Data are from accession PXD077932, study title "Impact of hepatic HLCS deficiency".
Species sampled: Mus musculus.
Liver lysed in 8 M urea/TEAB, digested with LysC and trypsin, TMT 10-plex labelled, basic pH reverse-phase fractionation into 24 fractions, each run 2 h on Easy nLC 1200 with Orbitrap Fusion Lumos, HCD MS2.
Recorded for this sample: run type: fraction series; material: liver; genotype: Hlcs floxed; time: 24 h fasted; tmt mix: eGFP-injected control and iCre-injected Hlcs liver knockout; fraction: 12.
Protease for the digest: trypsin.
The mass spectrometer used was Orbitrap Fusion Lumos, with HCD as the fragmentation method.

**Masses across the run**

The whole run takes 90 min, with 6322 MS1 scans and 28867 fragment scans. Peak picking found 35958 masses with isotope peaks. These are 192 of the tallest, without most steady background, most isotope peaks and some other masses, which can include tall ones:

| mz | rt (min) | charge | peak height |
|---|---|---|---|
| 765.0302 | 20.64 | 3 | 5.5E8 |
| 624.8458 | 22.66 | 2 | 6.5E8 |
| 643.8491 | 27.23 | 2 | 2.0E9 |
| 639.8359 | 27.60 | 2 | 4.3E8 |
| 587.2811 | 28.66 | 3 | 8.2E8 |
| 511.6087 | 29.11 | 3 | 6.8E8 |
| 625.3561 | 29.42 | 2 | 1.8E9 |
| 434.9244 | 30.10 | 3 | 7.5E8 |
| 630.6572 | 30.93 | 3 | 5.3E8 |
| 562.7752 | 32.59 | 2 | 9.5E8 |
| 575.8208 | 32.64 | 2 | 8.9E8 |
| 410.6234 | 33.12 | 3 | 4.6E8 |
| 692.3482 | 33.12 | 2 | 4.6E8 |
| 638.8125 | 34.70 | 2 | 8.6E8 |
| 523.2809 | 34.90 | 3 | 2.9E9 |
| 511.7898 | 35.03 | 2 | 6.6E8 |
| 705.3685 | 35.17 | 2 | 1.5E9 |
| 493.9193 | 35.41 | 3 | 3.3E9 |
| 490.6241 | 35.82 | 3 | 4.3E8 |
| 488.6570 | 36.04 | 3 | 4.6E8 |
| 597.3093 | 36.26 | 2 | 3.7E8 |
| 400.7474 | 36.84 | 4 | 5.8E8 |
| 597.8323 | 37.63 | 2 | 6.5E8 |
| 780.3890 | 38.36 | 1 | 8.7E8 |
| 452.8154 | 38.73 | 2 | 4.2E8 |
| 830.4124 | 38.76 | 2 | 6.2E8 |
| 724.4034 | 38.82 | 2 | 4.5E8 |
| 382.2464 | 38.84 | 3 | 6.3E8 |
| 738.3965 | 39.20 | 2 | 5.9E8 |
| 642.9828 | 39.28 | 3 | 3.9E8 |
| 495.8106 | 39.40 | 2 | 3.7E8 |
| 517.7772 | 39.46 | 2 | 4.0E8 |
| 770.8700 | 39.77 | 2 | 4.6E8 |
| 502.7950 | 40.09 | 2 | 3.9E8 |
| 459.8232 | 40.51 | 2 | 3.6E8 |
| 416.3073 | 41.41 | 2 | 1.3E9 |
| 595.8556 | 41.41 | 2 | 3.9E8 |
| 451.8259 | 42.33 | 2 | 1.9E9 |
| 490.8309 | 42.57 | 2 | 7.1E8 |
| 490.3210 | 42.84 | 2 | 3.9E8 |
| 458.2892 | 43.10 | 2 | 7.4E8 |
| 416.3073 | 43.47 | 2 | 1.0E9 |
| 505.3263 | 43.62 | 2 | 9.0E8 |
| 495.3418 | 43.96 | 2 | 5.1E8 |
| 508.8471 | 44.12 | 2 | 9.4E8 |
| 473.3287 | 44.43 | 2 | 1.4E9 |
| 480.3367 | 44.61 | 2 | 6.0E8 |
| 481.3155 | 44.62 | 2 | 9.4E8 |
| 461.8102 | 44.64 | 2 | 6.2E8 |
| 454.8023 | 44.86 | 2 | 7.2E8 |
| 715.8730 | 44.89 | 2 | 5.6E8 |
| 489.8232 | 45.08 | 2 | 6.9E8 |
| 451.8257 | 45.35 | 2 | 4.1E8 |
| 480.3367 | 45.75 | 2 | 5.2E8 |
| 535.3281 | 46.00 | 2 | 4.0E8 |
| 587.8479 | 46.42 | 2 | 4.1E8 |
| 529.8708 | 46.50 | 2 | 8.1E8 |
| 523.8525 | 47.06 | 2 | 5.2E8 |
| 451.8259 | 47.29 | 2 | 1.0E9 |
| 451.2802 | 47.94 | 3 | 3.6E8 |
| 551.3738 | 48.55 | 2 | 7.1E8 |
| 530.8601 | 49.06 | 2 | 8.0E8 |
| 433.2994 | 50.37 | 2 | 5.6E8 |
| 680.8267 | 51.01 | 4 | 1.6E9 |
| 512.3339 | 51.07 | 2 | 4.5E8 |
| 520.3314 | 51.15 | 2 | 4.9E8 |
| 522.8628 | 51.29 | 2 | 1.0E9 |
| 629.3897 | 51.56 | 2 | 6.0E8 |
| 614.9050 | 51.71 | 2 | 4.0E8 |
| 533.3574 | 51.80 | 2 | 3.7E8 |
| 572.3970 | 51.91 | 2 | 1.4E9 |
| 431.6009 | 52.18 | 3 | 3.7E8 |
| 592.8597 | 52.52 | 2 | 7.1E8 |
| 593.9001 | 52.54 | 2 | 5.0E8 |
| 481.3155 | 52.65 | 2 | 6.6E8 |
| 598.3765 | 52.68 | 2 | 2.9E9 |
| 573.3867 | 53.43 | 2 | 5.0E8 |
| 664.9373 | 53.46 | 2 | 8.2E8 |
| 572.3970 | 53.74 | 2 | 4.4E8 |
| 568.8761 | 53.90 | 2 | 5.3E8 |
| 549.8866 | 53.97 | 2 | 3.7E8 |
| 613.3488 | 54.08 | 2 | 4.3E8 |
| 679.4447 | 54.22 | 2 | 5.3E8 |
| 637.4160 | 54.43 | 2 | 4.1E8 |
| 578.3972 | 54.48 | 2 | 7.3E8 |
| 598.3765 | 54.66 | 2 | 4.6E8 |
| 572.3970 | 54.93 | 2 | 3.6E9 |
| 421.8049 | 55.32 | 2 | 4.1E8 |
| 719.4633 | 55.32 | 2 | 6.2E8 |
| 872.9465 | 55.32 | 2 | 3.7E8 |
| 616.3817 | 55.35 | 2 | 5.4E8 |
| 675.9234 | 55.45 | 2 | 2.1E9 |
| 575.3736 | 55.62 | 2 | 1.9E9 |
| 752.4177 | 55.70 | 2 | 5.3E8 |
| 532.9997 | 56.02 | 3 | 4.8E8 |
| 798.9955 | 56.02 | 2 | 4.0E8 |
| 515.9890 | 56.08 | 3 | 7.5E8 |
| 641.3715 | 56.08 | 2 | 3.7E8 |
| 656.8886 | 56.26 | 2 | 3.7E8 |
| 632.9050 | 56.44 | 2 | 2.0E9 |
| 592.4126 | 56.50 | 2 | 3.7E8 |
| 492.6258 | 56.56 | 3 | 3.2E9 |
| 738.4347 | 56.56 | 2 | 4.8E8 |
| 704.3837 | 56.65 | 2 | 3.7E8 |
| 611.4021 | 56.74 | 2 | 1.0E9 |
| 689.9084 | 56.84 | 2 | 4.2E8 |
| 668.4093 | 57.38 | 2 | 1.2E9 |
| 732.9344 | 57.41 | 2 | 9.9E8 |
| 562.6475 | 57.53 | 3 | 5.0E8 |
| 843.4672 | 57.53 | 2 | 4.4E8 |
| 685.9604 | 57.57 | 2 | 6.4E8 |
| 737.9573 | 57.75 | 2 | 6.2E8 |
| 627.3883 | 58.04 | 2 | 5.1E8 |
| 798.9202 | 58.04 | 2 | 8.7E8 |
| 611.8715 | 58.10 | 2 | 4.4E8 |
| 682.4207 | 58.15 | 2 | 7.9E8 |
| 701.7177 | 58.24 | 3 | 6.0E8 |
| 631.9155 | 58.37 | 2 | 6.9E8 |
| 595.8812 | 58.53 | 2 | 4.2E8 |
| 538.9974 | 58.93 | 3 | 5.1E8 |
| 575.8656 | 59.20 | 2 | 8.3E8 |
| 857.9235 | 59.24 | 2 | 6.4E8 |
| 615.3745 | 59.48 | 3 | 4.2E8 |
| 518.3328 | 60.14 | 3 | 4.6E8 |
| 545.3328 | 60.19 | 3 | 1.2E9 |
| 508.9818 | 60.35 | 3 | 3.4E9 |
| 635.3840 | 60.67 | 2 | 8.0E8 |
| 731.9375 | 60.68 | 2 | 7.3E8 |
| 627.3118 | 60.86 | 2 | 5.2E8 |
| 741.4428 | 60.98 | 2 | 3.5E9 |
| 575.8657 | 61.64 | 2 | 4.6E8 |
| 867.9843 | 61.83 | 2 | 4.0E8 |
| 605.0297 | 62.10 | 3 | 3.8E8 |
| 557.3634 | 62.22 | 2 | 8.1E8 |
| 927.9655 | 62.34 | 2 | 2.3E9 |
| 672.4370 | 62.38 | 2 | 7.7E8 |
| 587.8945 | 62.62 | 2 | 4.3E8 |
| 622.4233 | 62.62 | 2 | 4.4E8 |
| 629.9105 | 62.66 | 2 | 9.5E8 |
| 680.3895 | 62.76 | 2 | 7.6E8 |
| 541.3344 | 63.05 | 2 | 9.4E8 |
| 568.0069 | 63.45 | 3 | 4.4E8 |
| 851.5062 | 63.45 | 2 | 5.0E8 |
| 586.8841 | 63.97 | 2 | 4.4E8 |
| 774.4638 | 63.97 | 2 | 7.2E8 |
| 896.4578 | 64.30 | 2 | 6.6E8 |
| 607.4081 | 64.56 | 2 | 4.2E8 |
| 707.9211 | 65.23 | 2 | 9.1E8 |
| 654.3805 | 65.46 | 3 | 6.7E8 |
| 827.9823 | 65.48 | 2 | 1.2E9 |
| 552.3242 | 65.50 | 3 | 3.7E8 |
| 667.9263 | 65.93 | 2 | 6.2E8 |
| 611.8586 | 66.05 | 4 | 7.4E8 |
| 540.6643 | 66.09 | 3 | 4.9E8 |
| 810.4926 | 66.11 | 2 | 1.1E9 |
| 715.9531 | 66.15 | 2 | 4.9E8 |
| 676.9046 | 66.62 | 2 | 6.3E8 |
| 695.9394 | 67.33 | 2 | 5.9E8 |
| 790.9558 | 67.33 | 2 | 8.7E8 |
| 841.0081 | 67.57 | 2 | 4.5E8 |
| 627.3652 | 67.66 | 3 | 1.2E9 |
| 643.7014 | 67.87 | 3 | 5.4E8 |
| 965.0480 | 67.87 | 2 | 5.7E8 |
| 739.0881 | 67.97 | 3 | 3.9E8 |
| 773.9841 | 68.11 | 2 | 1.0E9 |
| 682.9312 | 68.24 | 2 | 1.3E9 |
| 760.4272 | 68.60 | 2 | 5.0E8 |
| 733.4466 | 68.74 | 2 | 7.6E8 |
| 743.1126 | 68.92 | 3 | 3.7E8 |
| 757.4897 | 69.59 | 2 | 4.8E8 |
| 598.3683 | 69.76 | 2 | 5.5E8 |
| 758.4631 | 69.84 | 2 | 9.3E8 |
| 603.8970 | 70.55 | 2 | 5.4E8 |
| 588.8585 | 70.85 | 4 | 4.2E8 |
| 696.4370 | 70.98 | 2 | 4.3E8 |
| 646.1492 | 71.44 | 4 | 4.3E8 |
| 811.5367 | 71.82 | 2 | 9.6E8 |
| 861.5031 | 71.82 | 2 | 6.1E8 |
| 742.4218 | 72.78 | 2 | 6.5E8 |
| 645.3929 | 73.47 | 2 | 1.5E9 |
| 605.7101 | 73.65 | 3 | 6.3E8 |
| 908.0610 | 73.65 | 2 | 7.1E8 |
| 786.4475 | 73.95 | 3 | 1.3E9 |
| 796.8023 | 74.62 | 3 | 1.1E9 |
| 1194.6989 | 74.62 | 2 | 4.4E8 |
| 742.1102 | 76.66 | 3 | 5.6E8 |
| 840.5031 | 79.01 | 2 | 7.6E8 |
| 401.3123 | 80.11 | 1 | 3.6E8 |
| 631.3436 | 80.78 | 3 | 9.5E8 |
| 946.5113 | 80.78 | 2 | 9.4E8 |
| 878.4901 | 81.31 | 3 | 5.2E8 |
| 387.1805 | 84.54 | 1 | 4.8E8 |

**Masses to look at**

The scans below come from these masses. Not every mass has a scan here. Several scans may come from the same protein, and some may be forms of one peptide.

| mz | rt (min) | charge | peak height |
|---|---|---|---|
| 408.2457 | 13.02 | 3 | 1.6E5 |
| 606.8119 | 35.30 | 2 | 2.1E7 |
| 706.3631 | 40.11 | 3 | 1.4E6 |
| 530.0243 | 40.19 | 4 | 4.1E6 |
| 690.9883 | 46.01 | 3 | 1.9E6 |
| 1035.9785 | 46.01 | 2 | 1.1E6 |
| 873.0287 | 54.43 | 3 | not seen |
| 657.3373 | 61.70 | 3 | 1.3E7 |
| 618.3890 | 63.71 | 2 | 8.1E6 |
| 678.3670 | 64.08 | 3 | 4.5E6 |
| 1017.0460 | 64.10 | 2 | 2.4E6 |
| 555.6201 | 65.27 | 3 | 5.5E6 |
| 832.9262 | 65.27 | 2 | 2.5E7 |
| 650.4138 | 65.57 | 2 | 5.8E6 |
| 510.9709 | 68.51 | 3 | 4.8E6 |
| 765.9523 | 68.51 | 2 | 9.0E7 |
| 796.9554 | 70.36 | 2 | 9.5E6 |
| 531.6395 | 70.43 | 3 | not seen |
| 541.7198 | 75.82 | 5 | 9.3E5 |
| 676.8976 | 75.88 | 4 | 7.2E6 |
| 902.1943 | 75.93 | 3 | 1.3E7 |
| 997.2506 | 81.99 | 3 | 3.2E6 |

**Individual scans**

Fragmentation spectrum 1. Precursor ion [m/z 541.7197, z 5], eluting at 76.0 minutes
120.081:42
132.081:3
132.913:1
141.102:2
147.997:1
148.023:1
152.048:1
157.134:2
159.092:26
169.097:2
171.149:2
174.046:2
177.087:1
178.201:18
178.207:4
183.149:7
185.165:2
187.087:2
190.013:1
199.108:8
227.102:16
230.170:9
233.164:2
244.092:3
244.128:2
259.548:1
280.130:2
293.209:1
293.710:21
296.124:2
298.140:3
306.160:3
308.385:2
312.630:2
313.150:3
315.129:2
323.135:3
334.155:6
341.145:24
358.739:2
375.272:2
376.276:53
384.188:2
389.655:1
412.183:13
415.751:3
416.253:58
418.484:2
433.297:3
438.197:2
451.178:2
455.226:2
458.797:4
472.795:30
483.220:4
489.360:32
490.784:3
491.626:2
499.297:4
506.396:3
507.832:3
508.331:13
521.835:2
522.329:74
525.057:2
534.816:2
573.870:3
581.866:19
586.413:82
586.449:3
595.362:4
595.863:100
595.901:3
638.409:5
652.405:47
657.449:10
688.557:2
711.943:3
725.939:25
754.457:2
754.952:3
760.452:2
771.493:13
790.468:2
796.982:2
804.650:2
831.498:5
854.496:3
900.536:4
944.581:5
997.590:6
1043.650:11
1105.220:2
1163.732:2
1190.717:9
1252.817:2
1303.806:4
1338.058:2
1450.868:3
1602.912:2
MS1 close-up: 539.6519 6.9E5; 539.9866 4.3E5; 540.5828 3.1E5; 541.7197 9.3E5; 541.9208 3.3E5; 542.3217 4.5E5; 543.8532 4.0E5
Assignment: (+229.16)-K(+229.16)EDLVFIFWAPENAPLK(+229.16) (confidence 99%)
Fragment annotation: 376.276 [y1] | 489.360 [y2] | 586.413 [y3] | 293.710 [y3^2] | 657.449 [y4] | 771.493 [y5] | 900.536 [y6] | 997.590 [y7] | 499.297 [y7^2] | 534.816 [y8^2] | 358.739 [b2^2] | 831.498 [b3] | 416.253 [b3^2] | 944.581 [b4] | 472.795 [b4^2] | 1043.650 [b5] | 522.329 [b5^2] | 1190.717 [b6] | 595.863 [b6^2] | 1303.806 [b7] | 652.405 [b7^2] | 1450.868 [b8] | 725.939 [b8^2] | 854.496 [b10^2] | 490.784 [y7-NH3^2] | 141.102 [internal AP-CO] | 169.097 [internal AP] | 199.108 [internal PE-CO] | 227.102 [internal PE] | 244.092 [internal EN] | 280.130 [internal APE-H2O] | 298.140 [internal APE] | 306.160 [internal FW-CO] | 315.129 [internal ENA] | 323.135 [internal PEN-H2O] | 334.155 [internal FW] | 341.145 [internal PEN] | 412.183 [internal APEN] | 120.081 [imm(F)] | 159.092 [imm(W)] | 230.170 [intact tag]

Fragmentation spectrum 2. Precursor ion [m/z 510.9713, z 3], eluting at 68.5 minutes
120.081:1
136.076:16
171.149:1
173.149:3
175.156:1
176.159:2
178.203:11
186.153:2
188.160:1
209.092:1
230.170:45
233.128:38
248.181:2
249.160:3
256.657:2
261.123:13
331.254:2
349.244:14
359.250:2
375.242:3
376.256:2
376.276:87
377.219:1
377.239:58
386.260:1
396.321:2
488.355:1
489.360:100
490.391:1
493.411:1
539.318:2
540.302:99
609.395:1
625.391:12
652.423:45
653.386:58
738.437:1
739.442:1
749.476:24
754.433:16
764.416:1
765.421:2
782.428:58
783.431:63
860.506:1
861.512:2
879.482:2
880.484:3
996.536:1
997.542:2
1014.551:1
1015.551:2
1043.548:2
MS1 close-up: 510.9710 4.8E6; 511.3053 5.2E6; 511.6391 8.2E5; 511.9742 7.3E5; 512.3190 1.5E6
Assignment: (+229.16)-FYLEPYLK(+229.16) (confidence 99%)
Fragment annotation: 376.276 [y1] | 489.360 [y2] | 652.423 [y3] | 749.476 [y4] | 375.242 [y4^2] | 377.239 [b1] | 540.302 [b2] | 653.386 [b3] | 782.428 [b4] | 879.482 [b5] | 359.250 [y1-NH3] | 860.506 [y5-H2O] | 764.416 [b4-H2O] | 349.244 [a1] | 625.391 [a3] | 754.433 [a4] | 233.128 [internal PY-CO] | 261.123 [internal PY] | 120.081 [imm(F)] | 136.076 [imm(Y)] | 230.170 [intact tag] | 880.484 [b5+i]

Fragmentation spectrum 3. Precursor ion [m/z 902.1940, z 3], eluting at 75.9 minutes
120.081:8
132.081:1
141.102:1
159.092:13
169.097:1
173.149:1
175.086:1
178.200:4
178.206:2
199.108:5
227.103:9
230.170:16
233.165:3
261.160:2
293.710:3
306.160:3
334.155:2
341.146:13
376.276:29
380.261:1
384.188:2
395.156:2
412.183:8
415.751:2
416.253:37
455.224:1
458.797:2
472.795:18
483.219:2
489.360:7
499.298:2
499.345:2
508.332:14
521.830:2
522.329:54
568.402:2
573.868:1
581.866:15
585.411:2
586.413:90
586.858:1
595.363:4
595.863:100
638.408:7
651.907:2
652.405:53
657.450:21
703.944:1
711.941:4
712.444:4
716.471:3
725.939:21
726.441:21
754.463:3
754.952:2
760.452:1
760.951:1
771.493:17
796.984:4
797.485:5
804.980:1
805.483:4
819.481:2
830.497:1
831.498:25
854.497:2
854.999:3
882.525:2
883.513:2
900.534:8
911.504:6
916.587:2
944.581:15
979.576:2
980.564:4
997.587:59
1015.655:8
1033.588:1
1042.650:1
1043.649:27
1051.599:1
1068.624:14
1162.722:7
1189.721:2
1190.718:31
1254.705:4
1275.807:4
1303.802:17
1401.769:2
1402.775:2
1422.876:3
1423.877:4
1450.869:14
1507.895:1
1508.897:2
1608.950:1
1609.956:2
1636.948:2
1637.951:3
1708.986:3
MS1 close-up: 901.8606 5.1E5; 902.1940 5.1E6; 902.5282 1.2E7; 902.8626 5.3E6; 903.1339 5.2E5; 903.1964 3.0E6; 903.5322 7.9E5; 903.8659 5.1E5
The same neutral mass as scan 1, in a different charge state and at about the same time. The peaks in common include scan 1's y2, y3, y3^2, y4, y5, y6, y7 and y7^2.
Assignment: (+229.16)-K(+229.16)EDLVFIFWAPENAPLK(+229.16) (confidence 99%)
Fragment annotation: 376.276 [y1] | 489.360 [y2] | 586.413 [y3] | 293.710 [y3^2] | 657.450 [y4] | 771.493 [y5] | 900.534 [y6] | 997.587 [y7] | 499.298 [y7^2] | 1068.624 [y8] | 1254.705 [y9] | 1401.769 [y10] | 716.471 [b2] | 831.498 [b3] | 416.253 [b3^2] | 944.581 [b4] | 472.795 [b4^2] | 1043.649 [b5] | 522.329 [b5^2] | 1190.718 [b6] | 595.863 [b6^2] | 1303.802 [b7] | 652.405 [b7^2] | 1450.869 [b8] | 725.939 [b8^2] | 1636.948 [b9] | 854.497 [b10^2] | 568.402 [y3-H2O] | 754.463 [y5-NH3] | 882.525 [y6-H2O] | 883.513 [y6-NH3] | 979.576 [y7-H2O] | 980.564 [y7-NH3] | 1051.599 [y8-NH3] | 586.858 [b6-H2O^2] | 916.587 [a4] | 1015.655 [a5] | 1162.722 [a6] | 1275.807 [a7] | 1422.876 [a8] | 1608.950 [a9] | 141.102 [internal AP-CO] | 169.097 [internal AP] | 199.108 [internal PE-CO] | 227.103 [internal PE] | 233.165 [internal FI-CO] | 261.160 [internal FI] | 306.160 [internal FW-CO] | 334.155 [internal FW] | 341.146 [internal PEN] | 412.183 [internal APEN] | 120.081 [imm(F)] | 159.092 [imm(W)] | 230.170 [intact tag] | 726.441 [b8^2+i] | 854.999 [b10^2+i] | 1402.775 [y10+i] | 1423.877 [a8+i] | 1609.956 [a9+i] | 1637.951 [b9+i]

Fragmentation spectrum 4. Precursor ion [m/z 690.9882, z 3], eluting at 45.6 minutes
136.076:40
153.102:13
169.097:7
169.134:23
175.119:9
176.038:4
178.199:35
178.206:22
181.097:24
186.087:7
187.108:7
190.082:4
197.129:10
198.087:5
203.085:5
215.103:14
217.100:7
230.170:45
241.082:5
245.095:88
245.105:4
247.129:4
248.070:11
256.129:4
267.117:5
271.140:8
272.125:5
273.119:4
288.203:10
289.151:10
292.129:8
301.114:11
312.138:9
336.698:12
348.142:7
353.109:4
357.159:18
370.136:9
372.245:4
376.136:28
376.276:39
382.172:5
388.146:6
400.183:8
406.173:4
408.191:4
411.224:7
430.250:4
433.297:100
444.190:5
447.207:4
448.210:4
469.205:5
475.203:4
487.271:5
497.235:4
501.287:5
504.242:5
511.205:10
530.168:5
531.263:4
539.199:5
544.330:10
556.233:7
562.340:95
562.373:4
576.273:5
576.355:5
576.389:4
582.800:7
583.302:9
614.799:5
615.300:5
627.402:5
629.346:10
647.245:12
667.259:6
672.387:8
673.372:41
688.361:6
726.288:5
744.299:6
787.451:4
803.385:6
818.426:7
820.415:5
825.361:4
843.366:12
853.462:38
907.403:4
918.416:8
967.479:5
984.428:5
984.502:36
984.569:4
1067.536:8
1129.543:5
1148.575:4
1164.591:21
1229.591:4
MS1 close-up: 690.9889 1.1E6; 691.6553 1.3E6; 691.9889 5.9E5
Assignment: VDGQSC(+57.02)PVPM(+15.99)MYQEGK(+229.16) (confidence 95%)
Fragment annotation: 376.276 [y1] | 433.297 [y2] | 562.340 [y3] | 853.462 [y5] | 984.502 [y6] | 614.799 [y8^2] | 215.103 [b2] | 272.125 [b3] | 400.183 [b4] | 647.245 [b6] | 744.299 [b7] | 843.366 [b8] | 544.330 [y3-H2O] | 672.387 [y4-H2O] | 673.372 [y4-NH3] | 336.698 [y4-H2O^2] | 967.479 [y6-NH3] | 1067.536 [y7-CH4SO] | 1164.591 [y8-CH4SO] | 582.800 [y8-CH4SO^2] | 382.172 [b4-H2O] | 469.205 [b5-H2O] | 726.288 [b7-H2O] | 825.361 [b8-H2O] | 187.108 [a2] | 169.134 [internal PV-CO] | 186.087 [internal GQ] | 197.129 [internal PV] | 217.100 [internal PM(+15.99)-CO] | 245.095 [internal PM(+15.99)] | 248.070 [internal SC(+57.02)] | 273.119 [internal GQS] | 292.129 [internal YQ] | 301.114 [internal DGQ] | 357.159 [internal C(+57.02)PV] | 376.136 [internal PM(+15.99)M] | 388.146 [internal DGQS] | 444.190 [internal SC(+57.02)PV] | 475.203 [internal VPM(+15.99)M] | 539.199 [internal PM(+15.99)MY] | 667.259 [internal PM(+15.99)MYQ] | 136.076 [imm(Y)] | 230.170 [intact tag] | 583.302 [y8-CH4SO^2+i] | 615.300 [y8^2+i]

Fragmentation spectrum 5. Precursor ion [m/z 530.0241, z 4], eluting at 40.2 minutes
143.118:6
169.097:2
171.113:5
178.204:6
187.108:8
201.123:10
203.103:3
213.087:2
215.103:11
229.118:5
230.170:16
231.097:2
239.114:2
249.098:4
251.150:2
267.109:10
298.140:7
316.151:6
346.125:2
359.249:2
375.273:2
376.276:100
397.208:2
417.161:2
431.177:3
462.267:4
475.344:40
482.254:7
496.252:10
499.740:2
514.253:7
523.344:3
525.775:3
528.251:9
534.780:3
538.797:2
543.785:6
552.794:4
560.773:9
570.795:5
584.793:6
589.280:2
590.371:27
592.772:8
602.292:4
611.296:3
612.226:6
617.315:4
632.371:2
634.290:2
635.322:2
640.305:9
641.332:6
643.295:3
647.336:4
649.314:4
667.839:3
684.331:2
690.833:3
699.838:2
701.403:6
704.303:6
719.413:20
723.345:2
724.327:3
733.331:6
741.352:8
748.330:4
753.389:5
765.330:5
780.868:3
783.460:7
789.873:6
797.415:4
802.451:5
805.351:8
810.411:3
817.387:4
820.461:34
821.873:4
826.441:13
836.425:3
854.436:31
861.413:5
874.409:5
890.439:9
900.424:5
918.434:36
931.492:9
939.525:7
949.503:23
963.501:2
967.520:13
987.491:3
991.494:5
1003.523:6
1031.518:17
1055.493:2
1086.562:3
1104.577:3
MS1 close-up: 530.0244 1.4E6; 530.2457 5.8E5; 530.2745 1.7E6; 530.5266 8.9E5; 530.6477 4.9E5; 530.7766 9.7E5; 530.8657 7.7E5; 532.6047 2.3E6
Assignment: LGLM(+15.99)RDDTLHETEDVK(+229.16) (confidence 99%)
Fragment annotation: 376.276 [y1] | 475.344 [y2] | 590.371 [y3] | 719.413 [y4] | 820.461 [y5] | 949.503 [y6] | 1086.562 [y7] | 543.785 [y7^2] | 171.113 [b2] | 817.387 [b7] | 918.434 [b8] | 1031.518 [b9] | 584.793 [b10^2] | 649.314 [b11^2] | 699.838 [b12^2] | 821.873 [b14^2] | 359.249 [y1-NH3] | 701.403 [y4-H2O] | 802.451 [y5-H2O] | 931.492 [y6-H2O] | 534.780 [y7-H2O^2] | 753.389 [b7-CH4SO] | 854.436 [b8-CH4SO] | 900.424 [b8-H2O] | 967.520 [b9-CH4SO] | 1104.577 [b10-CH4SO] | 640.305 [b11-H2O^2] | 690.833 [b12-H2O^2] | 143.118 [a2] | 890.439 [a8] | 1003.523 [a9] | 187.108 [internal DV-CO] | 203.103 [internal ET-CO] | 213.087 [internal ET-H2O] | 215.103 [internal DV] | 231.097 [internal ET] | 239.114 [internal HE-CO] | 249.098 [internal HE-H2O] | 251.150 [internal LH] | 267.109 [internal HE] | 346.125 [internal TED] | 230.170 [intact tag]

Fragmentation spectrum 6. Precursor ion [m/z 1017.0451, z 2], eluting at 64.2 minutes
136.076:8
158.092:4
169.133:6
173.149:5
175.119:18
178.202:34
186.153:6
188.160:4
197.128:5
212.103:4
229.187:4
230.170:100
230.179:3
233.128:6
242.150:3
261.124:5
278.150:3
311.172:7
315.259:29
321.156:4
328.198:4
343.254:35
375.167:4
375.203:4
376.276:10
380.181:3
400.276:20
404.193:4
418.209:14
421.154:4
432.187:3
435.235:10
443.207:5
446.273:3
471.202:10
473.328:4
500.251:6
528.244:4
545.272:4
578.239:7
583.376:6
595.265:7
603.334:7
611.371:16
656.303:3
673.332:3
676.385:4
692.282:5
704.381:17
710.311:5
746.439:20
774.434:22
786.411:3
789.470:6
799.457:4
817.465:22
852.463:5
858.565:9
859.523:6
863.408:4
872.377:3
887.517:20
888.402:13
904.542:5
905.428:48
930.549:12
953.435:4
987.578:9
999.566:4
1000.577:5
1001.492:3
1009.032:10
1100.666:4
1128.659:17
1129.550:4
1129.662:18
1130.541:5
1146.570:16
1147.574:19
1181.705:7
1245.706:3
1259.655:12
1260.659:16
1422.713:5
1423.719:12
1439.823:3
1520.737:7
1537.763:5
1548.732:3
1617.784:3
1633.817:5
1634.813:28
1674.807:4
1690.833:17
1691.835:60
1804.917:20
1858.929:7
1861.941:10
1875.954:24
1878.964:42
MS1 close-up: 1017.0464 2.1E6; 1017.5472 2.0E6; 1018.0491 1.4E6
Assignment: (+229.16)-LGPNYLQIPVNC(+57.02)PYR (confidence 99%)
Fragment annotation: 175.119 [y1] | 435.235 [y3] | 595.265 [y4] | 905.428 [y7] | 1146.570 [y9] | 1259.655 [y10] | 1422.713 [y11] | 1633.817 [y13] | 1690.833 [y14] | 343.254 [b1] | 400.276 [b2] | 611.371 [b4] | 774.434 [b5] | 887.517 [b6] | 1128.659 [b8] | 158.092 [y1-NH3] | 321.156 [y2-NH3] | 418.209 [y3-NH3] | 578.239 [y4-NH3] | 692.282 [y5-NH3] | 888.402 [y7-NH3] | 1001.492 [y8-NH3] | 1129.550 [y9-NH3] | 315.259 [a1] | 583.376 [a4] | 746.439 [a5] | 859.523 [a6] | 1100.666 [a8] | 311.172 [internal PVN] | 375.167 [internal PNY] | 421.154 [internal C(+57.02)PY] | 432.187 [internal GPNY] | 471.202 [internal PVNC(+57.02)] | 136.076 [imm(Y)] | 230.170 [intact tag] | 1129.662 [b8+i] | 1147.574 [y9+i] | 1260.659 [y10+i]

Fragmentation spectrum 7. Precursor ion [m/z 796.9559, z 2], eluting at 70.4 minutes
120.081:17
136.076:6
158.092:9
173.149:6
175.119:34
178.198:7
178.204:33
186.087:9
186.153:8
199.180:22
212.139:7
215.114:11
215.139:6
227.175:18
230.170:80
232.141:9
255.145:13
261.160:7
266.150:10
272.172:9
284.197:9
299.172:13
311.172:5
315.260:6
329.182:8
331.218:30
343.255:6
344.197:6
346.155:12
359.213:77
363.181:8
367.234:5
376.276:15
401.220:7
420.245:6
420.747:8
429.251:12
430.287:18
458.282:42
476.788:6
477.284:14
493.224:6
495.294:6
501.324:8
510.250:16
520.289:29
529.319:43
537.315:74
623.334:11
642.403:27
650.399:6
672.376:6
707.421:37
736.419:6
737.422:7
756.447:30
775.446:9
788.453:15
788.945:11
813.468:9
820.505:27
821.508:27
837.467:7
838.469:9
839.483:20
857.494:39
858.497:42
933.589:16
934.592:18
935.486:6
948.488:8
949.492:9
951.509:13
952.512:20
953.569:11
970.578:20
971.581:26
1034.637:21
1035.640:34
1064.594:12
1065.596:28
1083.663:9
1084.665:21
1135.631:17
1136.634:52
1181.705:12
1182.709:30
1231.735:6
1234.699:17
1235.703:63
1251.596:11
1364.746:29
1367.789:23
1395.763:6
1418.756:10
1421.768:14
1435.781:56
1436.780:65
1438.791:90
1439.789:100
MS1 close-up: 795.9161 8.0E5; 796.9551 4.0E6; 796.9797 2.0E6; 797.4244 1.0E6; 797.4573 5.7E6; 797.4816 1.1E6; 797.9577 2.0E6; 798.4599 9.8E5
Assignment: (+229.16)-EVALNTIIFMGR (confidence 99%)
Fragment annotation: 175.119 [y1] | 232.141 [y2] | 363.181 [y3] | 510.250 [y4] | 623.334 [y5] | 736.419 [y6] | 837.467 [y7] | 951.509 [y8] | 1064.594 [y9] | 1135.631 [y10] | 1234.699 [y11] | 359.213 [b1] | 458.282 [b2] | 529.319 [b3] | 642.403 [b4] | 756.447 [b5] | 857.494 [b6] | 970.578 [b7] | 1083.663 [b8] | 158.092 [y1-NH3] | 215.114 [y2-NH3] | 346.155 [y3-NH3] | 493.224 [y4-NH3] | 839.483 [b6-H2O] | 331.218 [a1] | 430.287 [a2] | 501.324 [a3] | 284.197 [internal VAL] | 299.172 [internal ALN] | 311.172 [internal LNT-H2O] | 329.182 [internal LNT] | 120.081 [imm(F)] | 230.170 [intact tag] | 858.497 [b6+i]

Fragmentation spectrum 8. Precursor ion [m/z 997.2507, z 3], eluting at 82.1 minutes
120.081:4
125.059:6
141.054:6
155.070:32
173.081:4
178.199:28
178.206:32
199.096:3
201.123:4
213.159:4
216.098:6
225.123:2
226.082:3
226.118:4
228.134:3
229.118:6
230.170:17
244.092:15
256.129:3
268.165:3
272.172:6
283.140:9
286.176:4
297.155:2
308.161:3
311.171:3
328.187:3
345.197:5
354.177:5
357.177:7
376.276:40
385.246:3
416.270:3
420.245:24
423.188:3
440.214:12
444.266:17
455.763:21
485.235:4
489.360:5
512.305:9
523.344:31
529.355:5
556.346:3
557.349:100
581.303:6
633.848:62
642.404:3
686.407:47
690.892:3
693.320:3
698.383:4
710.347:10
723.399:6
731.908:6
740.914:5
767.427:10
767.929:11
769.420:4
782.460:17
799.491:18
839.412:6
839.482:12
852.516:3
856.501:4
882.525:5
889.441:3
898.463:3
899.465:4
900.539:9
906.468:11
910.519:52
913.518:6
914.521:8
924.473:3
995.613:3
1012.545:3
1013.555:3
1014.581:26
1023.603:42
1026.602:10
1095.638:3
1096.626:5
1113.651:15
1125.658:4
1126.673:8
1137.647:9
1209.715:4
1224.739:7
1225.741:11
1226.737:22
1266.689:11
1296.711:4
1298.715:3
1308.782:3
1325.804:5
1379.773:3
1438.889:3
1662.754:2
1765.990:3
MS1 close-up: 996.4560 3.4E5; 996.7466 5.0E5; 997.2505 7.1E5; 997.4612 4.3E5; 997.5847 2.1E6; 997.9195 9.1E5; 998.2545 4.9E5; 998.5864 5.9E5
Assignment: (+229.16)-DVIPQGAINELTALVLVNTIYFK(+229.16) (confidence 99%)
Fragment annotation: 376.276 [y1] | 523.344 [y2] | 686.407 [y3] | 799.491 [y4] | 900.539 [y5] | 1014.581 [y6] | 1113.651 [y7] | 1226.737 [y8] | 1325.804 [y9] | 1438.889 [y10] | 345.197 [b1] | 444.266 [b2] | 557.349 [b3] | 782.460 [b5] | 839.482 [b6] | 910.519 [b7] | 1023.603 [b8] | 1137.647 [b9] | 1266.689 [b10] | 1379.773 [b11] | 882.525 [y5-H2O] | 1095.638 [y7-H2O] | 1096.626 [y7-NH3] | 1209.715 [y8-NH3] | 1308.782 [y9-NH3] | 416.270 [a2] | 529.355 [a3] | 995.613 [a8] | 213.159 [internal VI] | 216.098 [internal NT] | 226.082 [internal NE-H2O] | 226.118 [internal PQ] | 228.134 [internal IN] | 244.092 [internal NE] | 268.165 [internal LTA-H2O] | 283.140 [internal PQG] | 286.176 [internal LTA] | 354.177 [internal PQGA] | 357.177 [internal INE] | 385.246 [internal TALV] | 581.303 [internal PQGAIN] | 120.081 [imm(F)] | 230.170 [intact tag]

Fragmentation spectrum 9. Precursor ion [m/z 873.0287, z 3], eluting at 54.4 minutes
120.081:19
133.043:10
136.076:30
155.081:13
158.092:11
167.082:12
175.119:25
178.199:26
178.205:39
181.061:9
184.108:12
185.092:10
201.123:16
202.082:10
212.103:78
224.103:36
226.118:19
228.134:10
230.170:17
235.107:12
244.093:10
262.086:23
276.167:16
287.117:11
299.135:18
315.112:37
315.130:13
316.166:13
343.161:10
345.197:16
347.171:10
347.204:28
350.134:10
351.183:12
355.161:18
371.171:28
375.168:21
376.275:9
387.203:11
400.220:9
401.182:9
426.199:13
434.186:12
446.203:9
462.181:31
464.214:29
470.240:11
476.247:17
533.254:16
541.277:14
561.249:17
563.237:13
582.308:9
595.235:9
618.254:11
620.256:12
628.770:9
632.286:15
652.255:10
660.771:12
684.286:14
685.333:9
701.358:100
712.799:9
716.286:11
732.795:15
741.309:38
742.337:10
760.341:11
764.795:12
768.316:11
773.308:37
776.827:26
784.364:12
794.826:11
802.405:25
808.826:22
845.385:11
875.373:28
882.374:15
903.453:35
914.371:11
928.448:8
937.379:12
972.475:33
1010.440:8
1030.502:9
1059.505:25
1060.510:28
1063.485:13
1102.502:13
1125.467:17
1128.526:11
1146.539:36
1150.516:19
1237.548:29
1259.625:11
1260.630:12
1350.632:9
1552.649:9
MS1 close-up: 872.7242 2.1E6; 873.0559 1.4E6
Assignment: (+229.16)-DGPM(+15.99)C(+57.02)MHDNQGGAPNYYPNSF (confidence 80%) / (+229.16)-DGPMC(+57.02)M(+15.99)HDNQGGAPNYYPNSF (confidence 10%)
These differ only in where the modification sits.
Fragment annotation (top candidate): 464.214 [y4] | 345.197 [b1] | 937.379 [b6] | 595.235 [b8^2] | 652.255 [b9^2] | 716.286 [b10^2] | 773.308 [b12^2] | 808.826 [b13^2] | 914.371 [b15^2] | 235.107 [y2-H2O] | 350.134 [y3-NH3] | 446.203 [y4-H2O] | 582.308 [b4-CH4SO] | 742.337 [b5-CH4SO] | 1010.440 [b7-CH4SO] | 1125.467 [b8-CH4SO] | 764.795 [b12-NH3^2] | 1552.649 [b13-CH4SO] | 120.081 [imm(F)] | 133.043 [imm(C(cam))] | 136.076 [imm(Y)] | 230.170 [intact tag]

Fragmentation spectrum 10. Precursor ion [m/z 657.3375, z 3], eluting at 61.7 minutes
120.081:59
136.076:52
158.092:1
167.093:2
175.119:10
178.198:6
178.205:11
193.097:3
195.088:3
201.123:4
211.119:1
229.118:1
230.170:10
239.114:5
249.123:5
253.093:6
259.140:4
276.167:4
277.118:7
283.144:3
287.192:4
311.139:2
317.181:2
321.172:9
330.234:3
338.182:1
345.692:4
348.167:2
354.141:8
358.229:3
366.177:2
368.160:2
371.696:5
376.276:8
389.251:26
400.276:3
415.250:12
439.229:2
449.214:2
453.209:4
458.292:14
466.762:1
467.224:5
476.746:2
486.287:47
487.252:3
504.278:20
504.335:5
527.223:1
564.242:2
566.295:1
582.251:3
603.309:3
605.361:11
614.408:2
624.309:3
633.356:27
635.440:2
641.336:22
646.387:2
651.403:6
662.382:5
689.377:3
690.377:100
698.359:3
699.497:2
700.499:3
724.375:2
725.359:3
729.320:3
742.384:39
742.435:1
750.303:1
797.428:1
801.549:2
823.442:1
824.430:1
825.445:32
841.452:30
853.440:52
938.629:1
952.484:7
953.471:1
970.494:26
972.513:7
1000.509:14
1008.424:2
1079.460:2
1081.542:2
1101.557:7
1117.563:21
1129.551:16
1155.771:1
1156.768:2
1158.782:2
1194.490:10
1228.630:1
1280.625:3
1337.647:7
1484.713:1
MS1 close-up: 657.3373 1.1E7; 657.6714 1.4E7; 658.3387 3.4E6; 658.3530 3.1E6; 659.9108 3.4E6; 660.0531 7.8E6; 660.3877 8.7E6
Assignment: (+229.16)-GAGAFGYFEVTHDITR (confidence 99%)
Fragment annotation: 175.119 [y1] | 276.167 [y2] | 389.251 [y3] | 504.278 [y4] | 641.336 [y5] | 321.172 [y5^2] | 742.384 [y6] | 371.696 [y6^2] | 841.452 [y7] | 970.494 [y8] | 1117.563 [y9] | 1280.625 [y10] | 1337.647 [y11] | 1484.713 [y12] | 287.192 [b1] | 358.229 [b2] | 415.250 [b3] | 486.287 [b4] | 633.356 [b5] | 690.377 [b6] | 853.440 [b7] | 1000.509 [b8] | 1129.551 [b9] | 1228.630 [b10] | 158.092 [y1-NH3] | 259.140 [y2-NH3] | 487.252 [y4-NH3] | 624.309 [y5-NH3] | 724.375 [y6-H2O] | 725.359 [y6-NH3] | 823.442 [y7-H2O] | 824.430 [y7-NH3] | 952.484 [y8-H2O] | 953.471 [y8-NH3] | 476.746 [y8-H2O^2] | 330.234 [a2] | 458.292 [a4] | 605.361 [a5] | 662.382 [a6] | 825.445 [a7] | 972.513 [a8] | 1101.557 [a9] | 201.123 [internal VT] | 211.119 [internal TH-CO] | 229.118 [internal EV] | 239.114 [internal TH] | 249.123 [internal FE-CO] | 253.093 [internal HD] | 277.118 [internal FE] | 283.144 [internal YF-CO] | 311.139 [internal YF] | 338.182 [internal VTH] | 354.141 [internal THD] | 366.177 [internal HDI] | 368.160 [internal FGY] | 453.209 [internal VTHD] | 467.224 [internal EVTH] | 120.081 [imm(F)] | 136.076 [imm(Y)] | 230.170 [intact tag]

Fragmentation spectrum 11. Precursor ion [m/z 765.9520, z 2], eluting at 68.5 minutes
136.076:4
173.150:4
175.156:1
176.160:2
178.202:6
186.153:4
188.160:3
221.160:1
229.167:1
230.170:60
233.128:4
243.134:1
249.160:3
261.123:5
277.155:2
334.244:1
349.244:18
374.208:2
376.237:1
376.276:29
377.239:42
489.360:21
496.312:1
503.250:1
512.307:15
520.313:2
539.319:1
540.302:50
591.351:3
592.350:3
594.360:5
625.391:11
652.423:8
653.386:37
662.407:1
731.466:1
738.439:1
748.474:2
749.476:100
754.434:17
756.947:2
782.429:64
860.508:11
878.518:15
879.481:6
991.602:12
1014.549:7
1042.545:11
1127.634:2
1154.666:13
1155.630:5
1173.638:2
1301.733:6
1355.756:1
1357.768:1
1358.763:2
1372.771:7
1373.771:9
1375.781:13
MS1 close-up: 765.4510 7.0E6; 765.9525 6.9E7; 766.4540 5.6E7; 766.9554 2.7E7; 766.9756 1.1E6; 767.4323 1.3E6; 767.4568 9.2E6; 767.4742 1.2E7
Same neutral mass as scan 2, at another charge and at about the same time. Shared peaks include that scan's b2, b3, b4, b5, y1, y2, y3 and y4.
Assignment: (+229.16)-FYLEPYLK(+229.16) (confidence 99%)
Fragment annotation: 376.276 [y1] | 489.360 [y2] | 652.423 [y3] | 749.476 [y4] | 878.518 [y5] | 991.602 [y6] | 1154.666 [y7] | 377.239 [b1] | 540.302 [b2] | 653.386 [b3] | 782.429 [b4] | 879.481 [b5] | 1042.545 [b6] | 1155.630 [b7] | 731.466 [y4-H2O] | 860.508 [y5-H2O] | 349.244 [a1] | 512.307 [a2] | 625.391 [a3] | 754.434 [a4] | 1014.549 [a6] | 1127.634 [a7] | 756.947 [precursor-H2O^2] | 233.128 [internal PY-CO] | 243.134 [internal LE] | 249.160 [internal YL-CO] | 261.123 [internal PY] | 277.155 [internal YL] | 374.208 [internal PYL] | 503.250 [internal YLEP] | 136.076 [imm(Y)] | 230.170 [intact tag]

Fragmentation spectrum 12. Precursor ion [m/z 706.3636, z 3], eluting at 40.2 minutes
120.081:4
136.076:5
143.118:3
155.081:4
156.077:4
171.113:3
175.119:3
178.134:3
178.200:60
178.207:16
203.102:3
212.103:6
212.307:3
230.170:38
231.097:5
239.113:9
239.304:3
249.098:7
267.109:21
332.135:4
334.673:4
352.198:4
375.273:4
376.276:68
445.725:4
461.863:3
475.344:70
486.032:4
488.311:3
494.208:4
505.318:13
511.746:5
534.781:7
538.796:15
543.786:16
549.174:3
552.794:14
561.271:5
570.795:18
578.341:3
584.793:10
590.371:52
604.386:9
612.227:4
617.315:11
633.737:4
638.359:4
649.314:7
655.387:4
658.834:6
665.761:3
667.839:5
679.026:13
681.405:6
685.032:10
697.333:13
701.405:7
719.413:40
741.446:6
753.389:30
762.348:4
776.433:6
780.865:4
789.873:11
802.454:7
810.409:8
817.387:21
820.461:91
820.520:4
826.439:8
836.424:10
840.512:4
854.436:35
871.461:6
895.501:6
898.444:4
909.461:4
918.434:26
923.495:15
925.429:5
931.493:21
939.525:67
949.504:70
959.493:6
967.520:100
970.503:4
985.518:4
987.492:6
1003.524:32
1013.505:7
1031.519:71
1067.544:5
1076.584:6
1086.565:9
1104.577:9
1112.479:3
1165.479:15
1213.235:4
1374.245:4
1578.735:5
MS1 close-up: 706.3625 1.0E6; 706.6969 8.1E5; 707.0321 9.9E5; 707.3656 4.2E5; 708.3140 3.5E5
The same neutral mass as scan 5, at another charge and at about the same time. Recurring here: that scan's y1, y2, y3, y4, y5, y6, y7 and y7^2.
Assignment: LGLM(+15.99)RDDTLHETEDVK(+229.16) (confidence 99%)
Fragment annotation: 376.276 [y1] | 475.344 [y2] | 590.371 [y3] | 719.413 [y4] | 820.461 [y5] | 949.504 [y6] | 1086.565 [y7] | 543.786 [y7^2] | 171.113 [b2] | 817.387 [b7] | 918.434 [b8] | 1031.519 [b9] | 584.793 [b10^2] | 649.314 [b11^2] | 701.405 [y4-H2O] | 802.454 [y5-H2O] | 931.493 [y6-H2O] | 534.781 [y7-H2O^2] | 638.359 [b6-CH4SO] | 753.389 [b7-CH4SO] | 854.436 [b8-CH4SO] | 967.520 [b9-CH4SO] | 1013.505 [b9-H2O] | 1104.577 [b10-CH4SO] | 1578.735 [b14-CH4SO] | 143.118 [a2] | 1003.524 [a9] | 685.032 [precursor-CH4SO^3] | 203.102 [internal ET-CO] | 231.097 [internal ET] | 239.113 [internal HE-CO] | 249.098 [internal HE-H2O] | 267.109 [internal HE] | 352.198 [internal TLH] | 230.170 [intact tag]

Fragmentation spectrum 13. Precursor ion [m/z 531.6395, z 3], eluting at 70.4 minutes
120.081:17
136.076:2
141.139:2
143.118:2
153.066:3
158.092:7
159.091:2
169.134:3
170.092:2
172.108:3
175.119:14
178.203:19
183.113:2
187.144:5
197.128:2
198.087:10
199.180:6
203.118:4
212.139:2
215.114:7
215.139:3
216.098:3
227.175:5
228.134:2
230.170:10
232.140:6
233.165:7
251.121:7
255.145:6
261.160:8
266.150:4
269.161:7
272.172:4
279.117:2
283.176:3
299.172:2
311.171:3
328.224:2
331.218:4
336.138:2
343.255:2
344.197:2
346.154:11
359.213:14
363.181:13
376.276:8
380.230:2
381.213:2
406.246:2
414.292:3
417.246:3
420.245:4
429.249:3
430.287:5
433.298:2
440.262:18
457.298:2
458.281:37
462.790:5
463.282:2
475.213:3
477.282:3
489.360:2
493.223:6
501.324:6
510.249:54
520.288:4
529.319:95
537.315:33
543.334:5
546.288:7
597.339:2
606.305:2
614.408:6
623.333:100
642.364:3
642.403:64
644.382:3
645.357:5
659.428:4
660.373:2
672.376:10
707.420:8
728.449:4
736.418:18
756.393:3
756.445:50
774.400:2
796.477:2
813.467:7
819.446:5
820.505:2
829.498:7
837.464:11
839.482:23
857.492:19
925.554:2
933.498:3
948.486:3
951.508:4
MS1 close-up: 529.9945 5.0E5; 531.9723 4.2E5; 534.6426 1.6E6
Same neutral mass as scan 7, in a different charge state and at about the same time. Recurring here: scan 7's y1, y2, y3, y4, y5, y6, y7 and y8.
Assignment: (+229.16)-EVALNTIIFMGR (confidence 99%)
Fragment annotation: 175.119 [y1] | 232.140 [y2] | 363.181 [y3] | 510.249 [y4] | 623.333 [y5] | 736.418 [y6] | 837.464 [y7] | 951.508 [y8] | 359.213 [b1] | 458.281 [b2] | 529.319 [b3] | 642.403 [b4] | 756.445 [b5] | 857.492 [b6] | 158.092 [y1-NH3] | 215.114 [y2-NH3] | 346.154 [y3-NH3] | 493.223 [y4-NH3] | 606.305 [y5-NH3] | 933.498 [y8-H2O] | 839.482 [b6-H2O] | 331.218 [a1] | 430.287 [a2] | 501.324 [a3] | 614.408 [a4] | 728.449 [a5] | 829.498 [a6] | 187.144 [internal TI-CO] | 197.128 [internal TI-H2O] | 198.087 [internal NT-H2O] | 199.180 [internal II-CO] | 215.139 [internal TI] | 216.098 [internal NT] | 227.175 [internal II] | 228.134 [internal LN] | 233.165 [internal IF-CO] | 251.121 [internal FM-CO] | 261.160 [internal IF] | 279.117 [internal FM] | 299.172 [internal ALN] | 328.224 [internal TII] | 336.138 [internal FMG] | 120.081 [imm(F)] | 230.170 [intact tag]

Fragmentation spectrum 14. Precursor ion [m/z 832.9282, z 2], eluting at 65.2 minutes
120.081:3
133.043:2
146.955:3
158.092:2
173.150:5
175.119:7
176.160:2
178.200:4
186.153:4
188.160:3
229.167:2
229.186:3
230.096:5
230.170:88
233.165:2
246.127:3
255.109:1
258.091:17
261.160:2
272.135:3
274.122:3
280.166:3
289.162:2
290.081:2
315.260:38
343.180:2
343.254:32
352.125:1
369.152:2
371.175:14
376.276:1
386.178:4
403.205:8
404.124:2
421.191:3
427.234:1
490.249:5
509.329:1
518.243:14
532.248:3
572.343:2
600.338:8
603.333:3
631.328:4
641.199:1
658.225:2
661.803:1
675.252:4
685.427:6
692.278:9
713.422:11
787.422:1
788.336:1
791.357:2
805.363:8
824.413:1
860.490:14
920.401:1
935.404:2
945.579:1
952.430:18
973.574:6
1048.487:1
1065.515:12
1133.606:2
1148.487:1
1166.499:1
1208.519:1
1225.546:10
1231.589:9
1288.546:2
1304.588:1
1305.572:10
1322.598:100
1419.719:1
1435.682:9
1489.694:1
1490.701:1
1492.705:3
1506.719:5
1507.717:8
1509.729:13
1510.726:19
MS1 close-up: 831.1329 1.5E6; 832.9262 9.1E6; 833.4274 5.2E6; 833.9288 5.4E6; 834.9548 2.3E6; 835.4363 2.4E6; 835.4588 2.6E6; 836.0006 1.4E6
Assignment: (+229.16)-LPC(+57.02)IFIC(+57.02)ENNR (confidence 99%)
Fragment annotation: 175.119 [y1] | 289.162 [y2] | 403.205 [y3] | 532.248 [y4] | 692.278 [y5] | 805.363 [y6] | 952.430 [y7] | 1065.515 [y8] | 1225.546 [y9] | 1322.598 [y10] | 661.803 [y10^2] | 343.254 [b1] | 600.338 [b3] | 713.422 [b4] | 860.490 [b5] | 973.574 [b6] | 1133.606 [b7] | 158.092 [y1-NH3] | 272.135 [y2-NH3] | 386.178 [y3-NH3] | 675.252 [y5-NH3] | 788.336 [y6-NH3] | 935.404 [y7-NH3] | 1048.487 [y8-NH3] | 1208.519 [y9-NH3] | 1304.588 [y10-H2O] | 1305.572 [y10-NH3] | 315.260 [a1] | 572.343 [a3] | 685.427 [a4] | 945.579 [a6] | 824.413 [precursor-NH3^2] | 230.096 [internal PC(+57.02)-CO] | 233.165 [internal IF-CO] | 246.127 [internal C(+57.02)I-CO] | 258.091 [internal PC(+57.02)] | 261.160 [internal IF] | 274.122 [internal C(+57.02)I] | 290.081 [internal C(+57.02)E] | 371.175 [internal PC(+57.02)I] | 404.124 [internal C(+57.02)EN] | 421.191 [internal C(+57.02)IF] | 518.243 [internal PC(+57.02)IF] | 631.328 [internal PC(+57.02)IFI] | 791.357 [internal PC(+57.02)IFIC(+57.02)] | 120.081 [imm(F)] | 133.043 [imm(C(cam))] | 230.170 [intact tag]

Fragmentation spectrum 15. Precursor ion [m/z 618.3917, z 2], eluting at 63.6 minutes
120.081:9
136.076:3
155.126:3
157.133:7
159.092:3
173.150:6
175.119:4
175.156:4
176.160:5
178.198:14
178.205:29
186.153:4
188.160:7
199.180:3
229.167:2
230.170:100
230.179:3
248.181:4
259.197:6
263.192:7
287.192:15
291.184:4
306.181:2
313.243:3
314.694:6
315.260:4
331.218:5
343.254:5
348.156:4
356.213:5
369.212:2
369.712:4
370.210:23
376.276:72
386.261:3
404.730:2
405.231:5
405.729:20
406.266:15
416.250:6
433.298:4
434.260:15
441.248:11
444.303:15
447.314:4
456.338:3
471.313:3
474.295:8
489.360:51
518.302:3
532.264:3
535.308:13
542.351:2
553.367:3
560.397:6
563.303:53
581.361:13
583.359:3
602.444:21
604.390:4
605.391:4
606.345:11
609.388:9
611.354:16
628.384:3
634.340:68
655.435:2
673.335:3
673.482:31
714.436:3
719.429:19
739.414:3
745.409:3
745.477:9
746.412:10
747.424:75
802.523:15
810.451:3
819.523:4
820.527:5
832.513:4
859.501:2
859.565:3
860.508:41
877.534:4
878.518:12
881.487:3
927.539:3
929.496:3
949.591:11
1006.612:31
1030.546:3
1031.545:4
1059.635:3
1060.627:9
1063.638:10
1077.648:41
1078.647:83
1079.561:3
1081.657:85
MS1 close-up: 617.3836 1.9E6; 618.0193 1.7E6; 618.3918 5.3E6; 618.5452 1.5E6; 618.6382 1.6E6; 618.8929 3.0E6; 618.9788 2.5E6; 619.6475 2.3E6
Assignment: (+229.16)-GFEALLK(+229.16) (confidence 99%)
Fragment annotation: 376.276 [y1] | 489.360 [y2] | 602.444 [y3] | 673.482 [y4] | 802.523 [y5] | 949.591 [y6] | 287.192 [b1] | 434.260 [b2] | 563.303 [b3] | 634.340 [b4] | 747.424 [b5] | 860.508 [b6] | 416.250 [b2-H2O] | 259.197 [a1] | 406.266 [a2] | 535.308 [a3] | 606.345 [a4] | 719.429 [a5] | 832.513 [a6] | 609.388 [precursor-H2O^2] | 348.156 [internal FEA] | 120.081 [imm(F)] | 230.170 [intact tag]

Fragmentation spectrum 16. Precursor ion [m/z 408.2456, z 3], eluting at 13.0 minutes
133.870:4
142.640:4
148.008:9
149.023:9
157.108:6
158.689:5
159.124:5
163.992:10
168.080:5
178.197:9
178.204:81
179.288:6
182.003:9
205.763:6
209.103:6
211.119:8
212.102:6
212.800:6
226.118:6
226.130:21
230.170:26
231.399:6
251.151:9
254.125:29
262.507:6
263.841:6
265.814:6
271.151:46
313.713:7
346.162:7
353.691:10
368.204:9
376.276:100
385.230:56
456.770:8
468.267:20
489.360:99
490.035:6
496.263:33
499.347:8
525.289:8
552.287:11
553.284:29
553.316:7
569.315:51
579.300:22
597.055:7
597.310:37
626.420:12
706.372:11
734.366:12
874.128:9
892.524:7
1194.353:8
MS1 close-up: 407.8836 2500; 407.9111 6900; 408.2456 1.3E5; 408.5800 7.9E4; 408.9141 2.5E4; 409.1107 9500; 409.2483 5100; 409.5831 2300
Assignment: RNPQTHLK(+229.16) (confidence 99%)
Fragment annotation: 376.276 [y1] | 489.360 [y2] | 626.420 [y3] | 313.713 [y3^2] | 271.151 [b2] | 368.204 [b3] | 496.263 [b4] | 597.310 [b5] | 734.366 [b6] | 254.125 [b2-NH3] | 579.300 [b5-H2O] | 468.267 [a4] | 569.315 [a5] | 706.372 [a6] | 212.102 [internal NP] | 226.118 [internal PQ] | 251.151 [internal HL] | 230.170 [intact tag]

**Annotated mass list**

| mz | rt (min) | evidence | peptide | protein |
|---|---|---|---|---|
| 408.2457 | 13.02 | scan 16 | RNPQTHLK(+229.16) | Cat |
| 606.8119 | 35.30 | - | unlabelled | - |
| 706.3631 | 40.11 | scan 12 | LGLM(+15.99)RDDTLHETEDVK(+229.16) | Uqcrb |
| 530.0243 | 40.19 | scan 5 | LGLM(+15.99)RDDTLHETEDVK(+229.16) | Uqcrb |
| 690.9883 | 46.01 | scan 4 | VDGQSC(+57.02)PVPM(+15.99)MYQEGK(+229.16) | Serpinc1 |
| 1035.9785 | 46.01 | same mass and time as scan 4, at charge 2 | VDGQSC(+57.02)PVPM(+15.99)MYQEGK(+229.16) | Serpinc1 |
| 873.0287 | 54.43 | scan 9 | (+229.16)-DGPM(+15.99)C(+57.02)MHDNQGGAPNYYPNSF (site uncertain) | Cat |
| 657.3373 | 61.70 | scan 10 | (+229.16)-GAGAFGYFEVTHDITR | Cat |
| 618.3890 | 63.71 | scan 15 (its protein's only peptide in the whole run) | (+229.16)-GFEALLK(+229.16) | Rangap1 (or a close relative) (rests on one peptide) |
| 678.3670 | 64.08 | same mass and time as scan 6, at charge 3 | (+229.16)-LGPNYLQIPVNC(+57.02)PYR | Cat |
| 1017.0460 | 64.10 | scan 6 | (+229.16)-LGPNYLQIPVNC(+57.02)PYR | Cat |
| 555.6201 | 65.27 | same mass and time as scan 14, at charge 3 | (+229.16)-LPC(+57.02)IFIC(+57.02)ENNR | Pdha1 |
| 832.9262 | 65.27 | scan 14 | (+229.16)-LPC(+57.02)IFIC(+57.02)ENNR | Pdha1 |
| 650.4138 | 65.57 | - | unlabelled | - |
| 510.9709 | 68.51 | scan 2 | (+229.16)-FYLEPYLK(+229.16) | Uqcrb |
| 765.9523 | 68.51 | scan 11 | (+229.16)-FYLEPYLK(+229.16) | Uqcrb |
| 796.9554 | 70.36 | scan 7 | (+229.16)-EVALNTIIFMGR | Serpinc1 |
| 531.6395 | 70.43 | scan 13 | (+229.16)-EVALNTIIFMGR | Serpinc1 |
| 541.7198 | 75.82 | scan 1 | (+229.16)-K(+229.16)EDLVFIFWAPENAPLK(+229.16) | Cfl1 |
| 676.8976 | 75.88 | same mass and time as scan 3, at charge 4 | (+229.16)-K(+229.16)EDLVFIFWAPENAPLK(+229.16) | Cfl1 |
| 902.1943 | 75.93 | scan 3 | (+229.16)-K(+229.16)EDLVFIFWAPENAPLK(+229.16) | Cfl1 |
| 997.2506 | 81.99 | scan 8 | (+229.16)-DVIPQGAINELTALVLVNTIYFK(+229.16) | Serpinc1 |

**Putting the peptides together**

- Scans 2, 5, 11 and 12: 2 peptides of Cytochrome b-c1 complex subunit 7 (Uqcrb, Q9D855). These scans cover residues 30-45 and 89-96 of its 111 residues.
- Scans 4, 7, 8 and 13: 3 peptides of Antithrombin-III (Serpinc1, P32261). These scans cover residues 233-255, 275-290 and 447-458 of its 465 residues.
- Scans 6, 9, 10 and 16: 4 peptides of Catalase (Cat, P24270). These scans cover residues 78-93, 170-177, 366-380 and 389-409 of its 527 residues.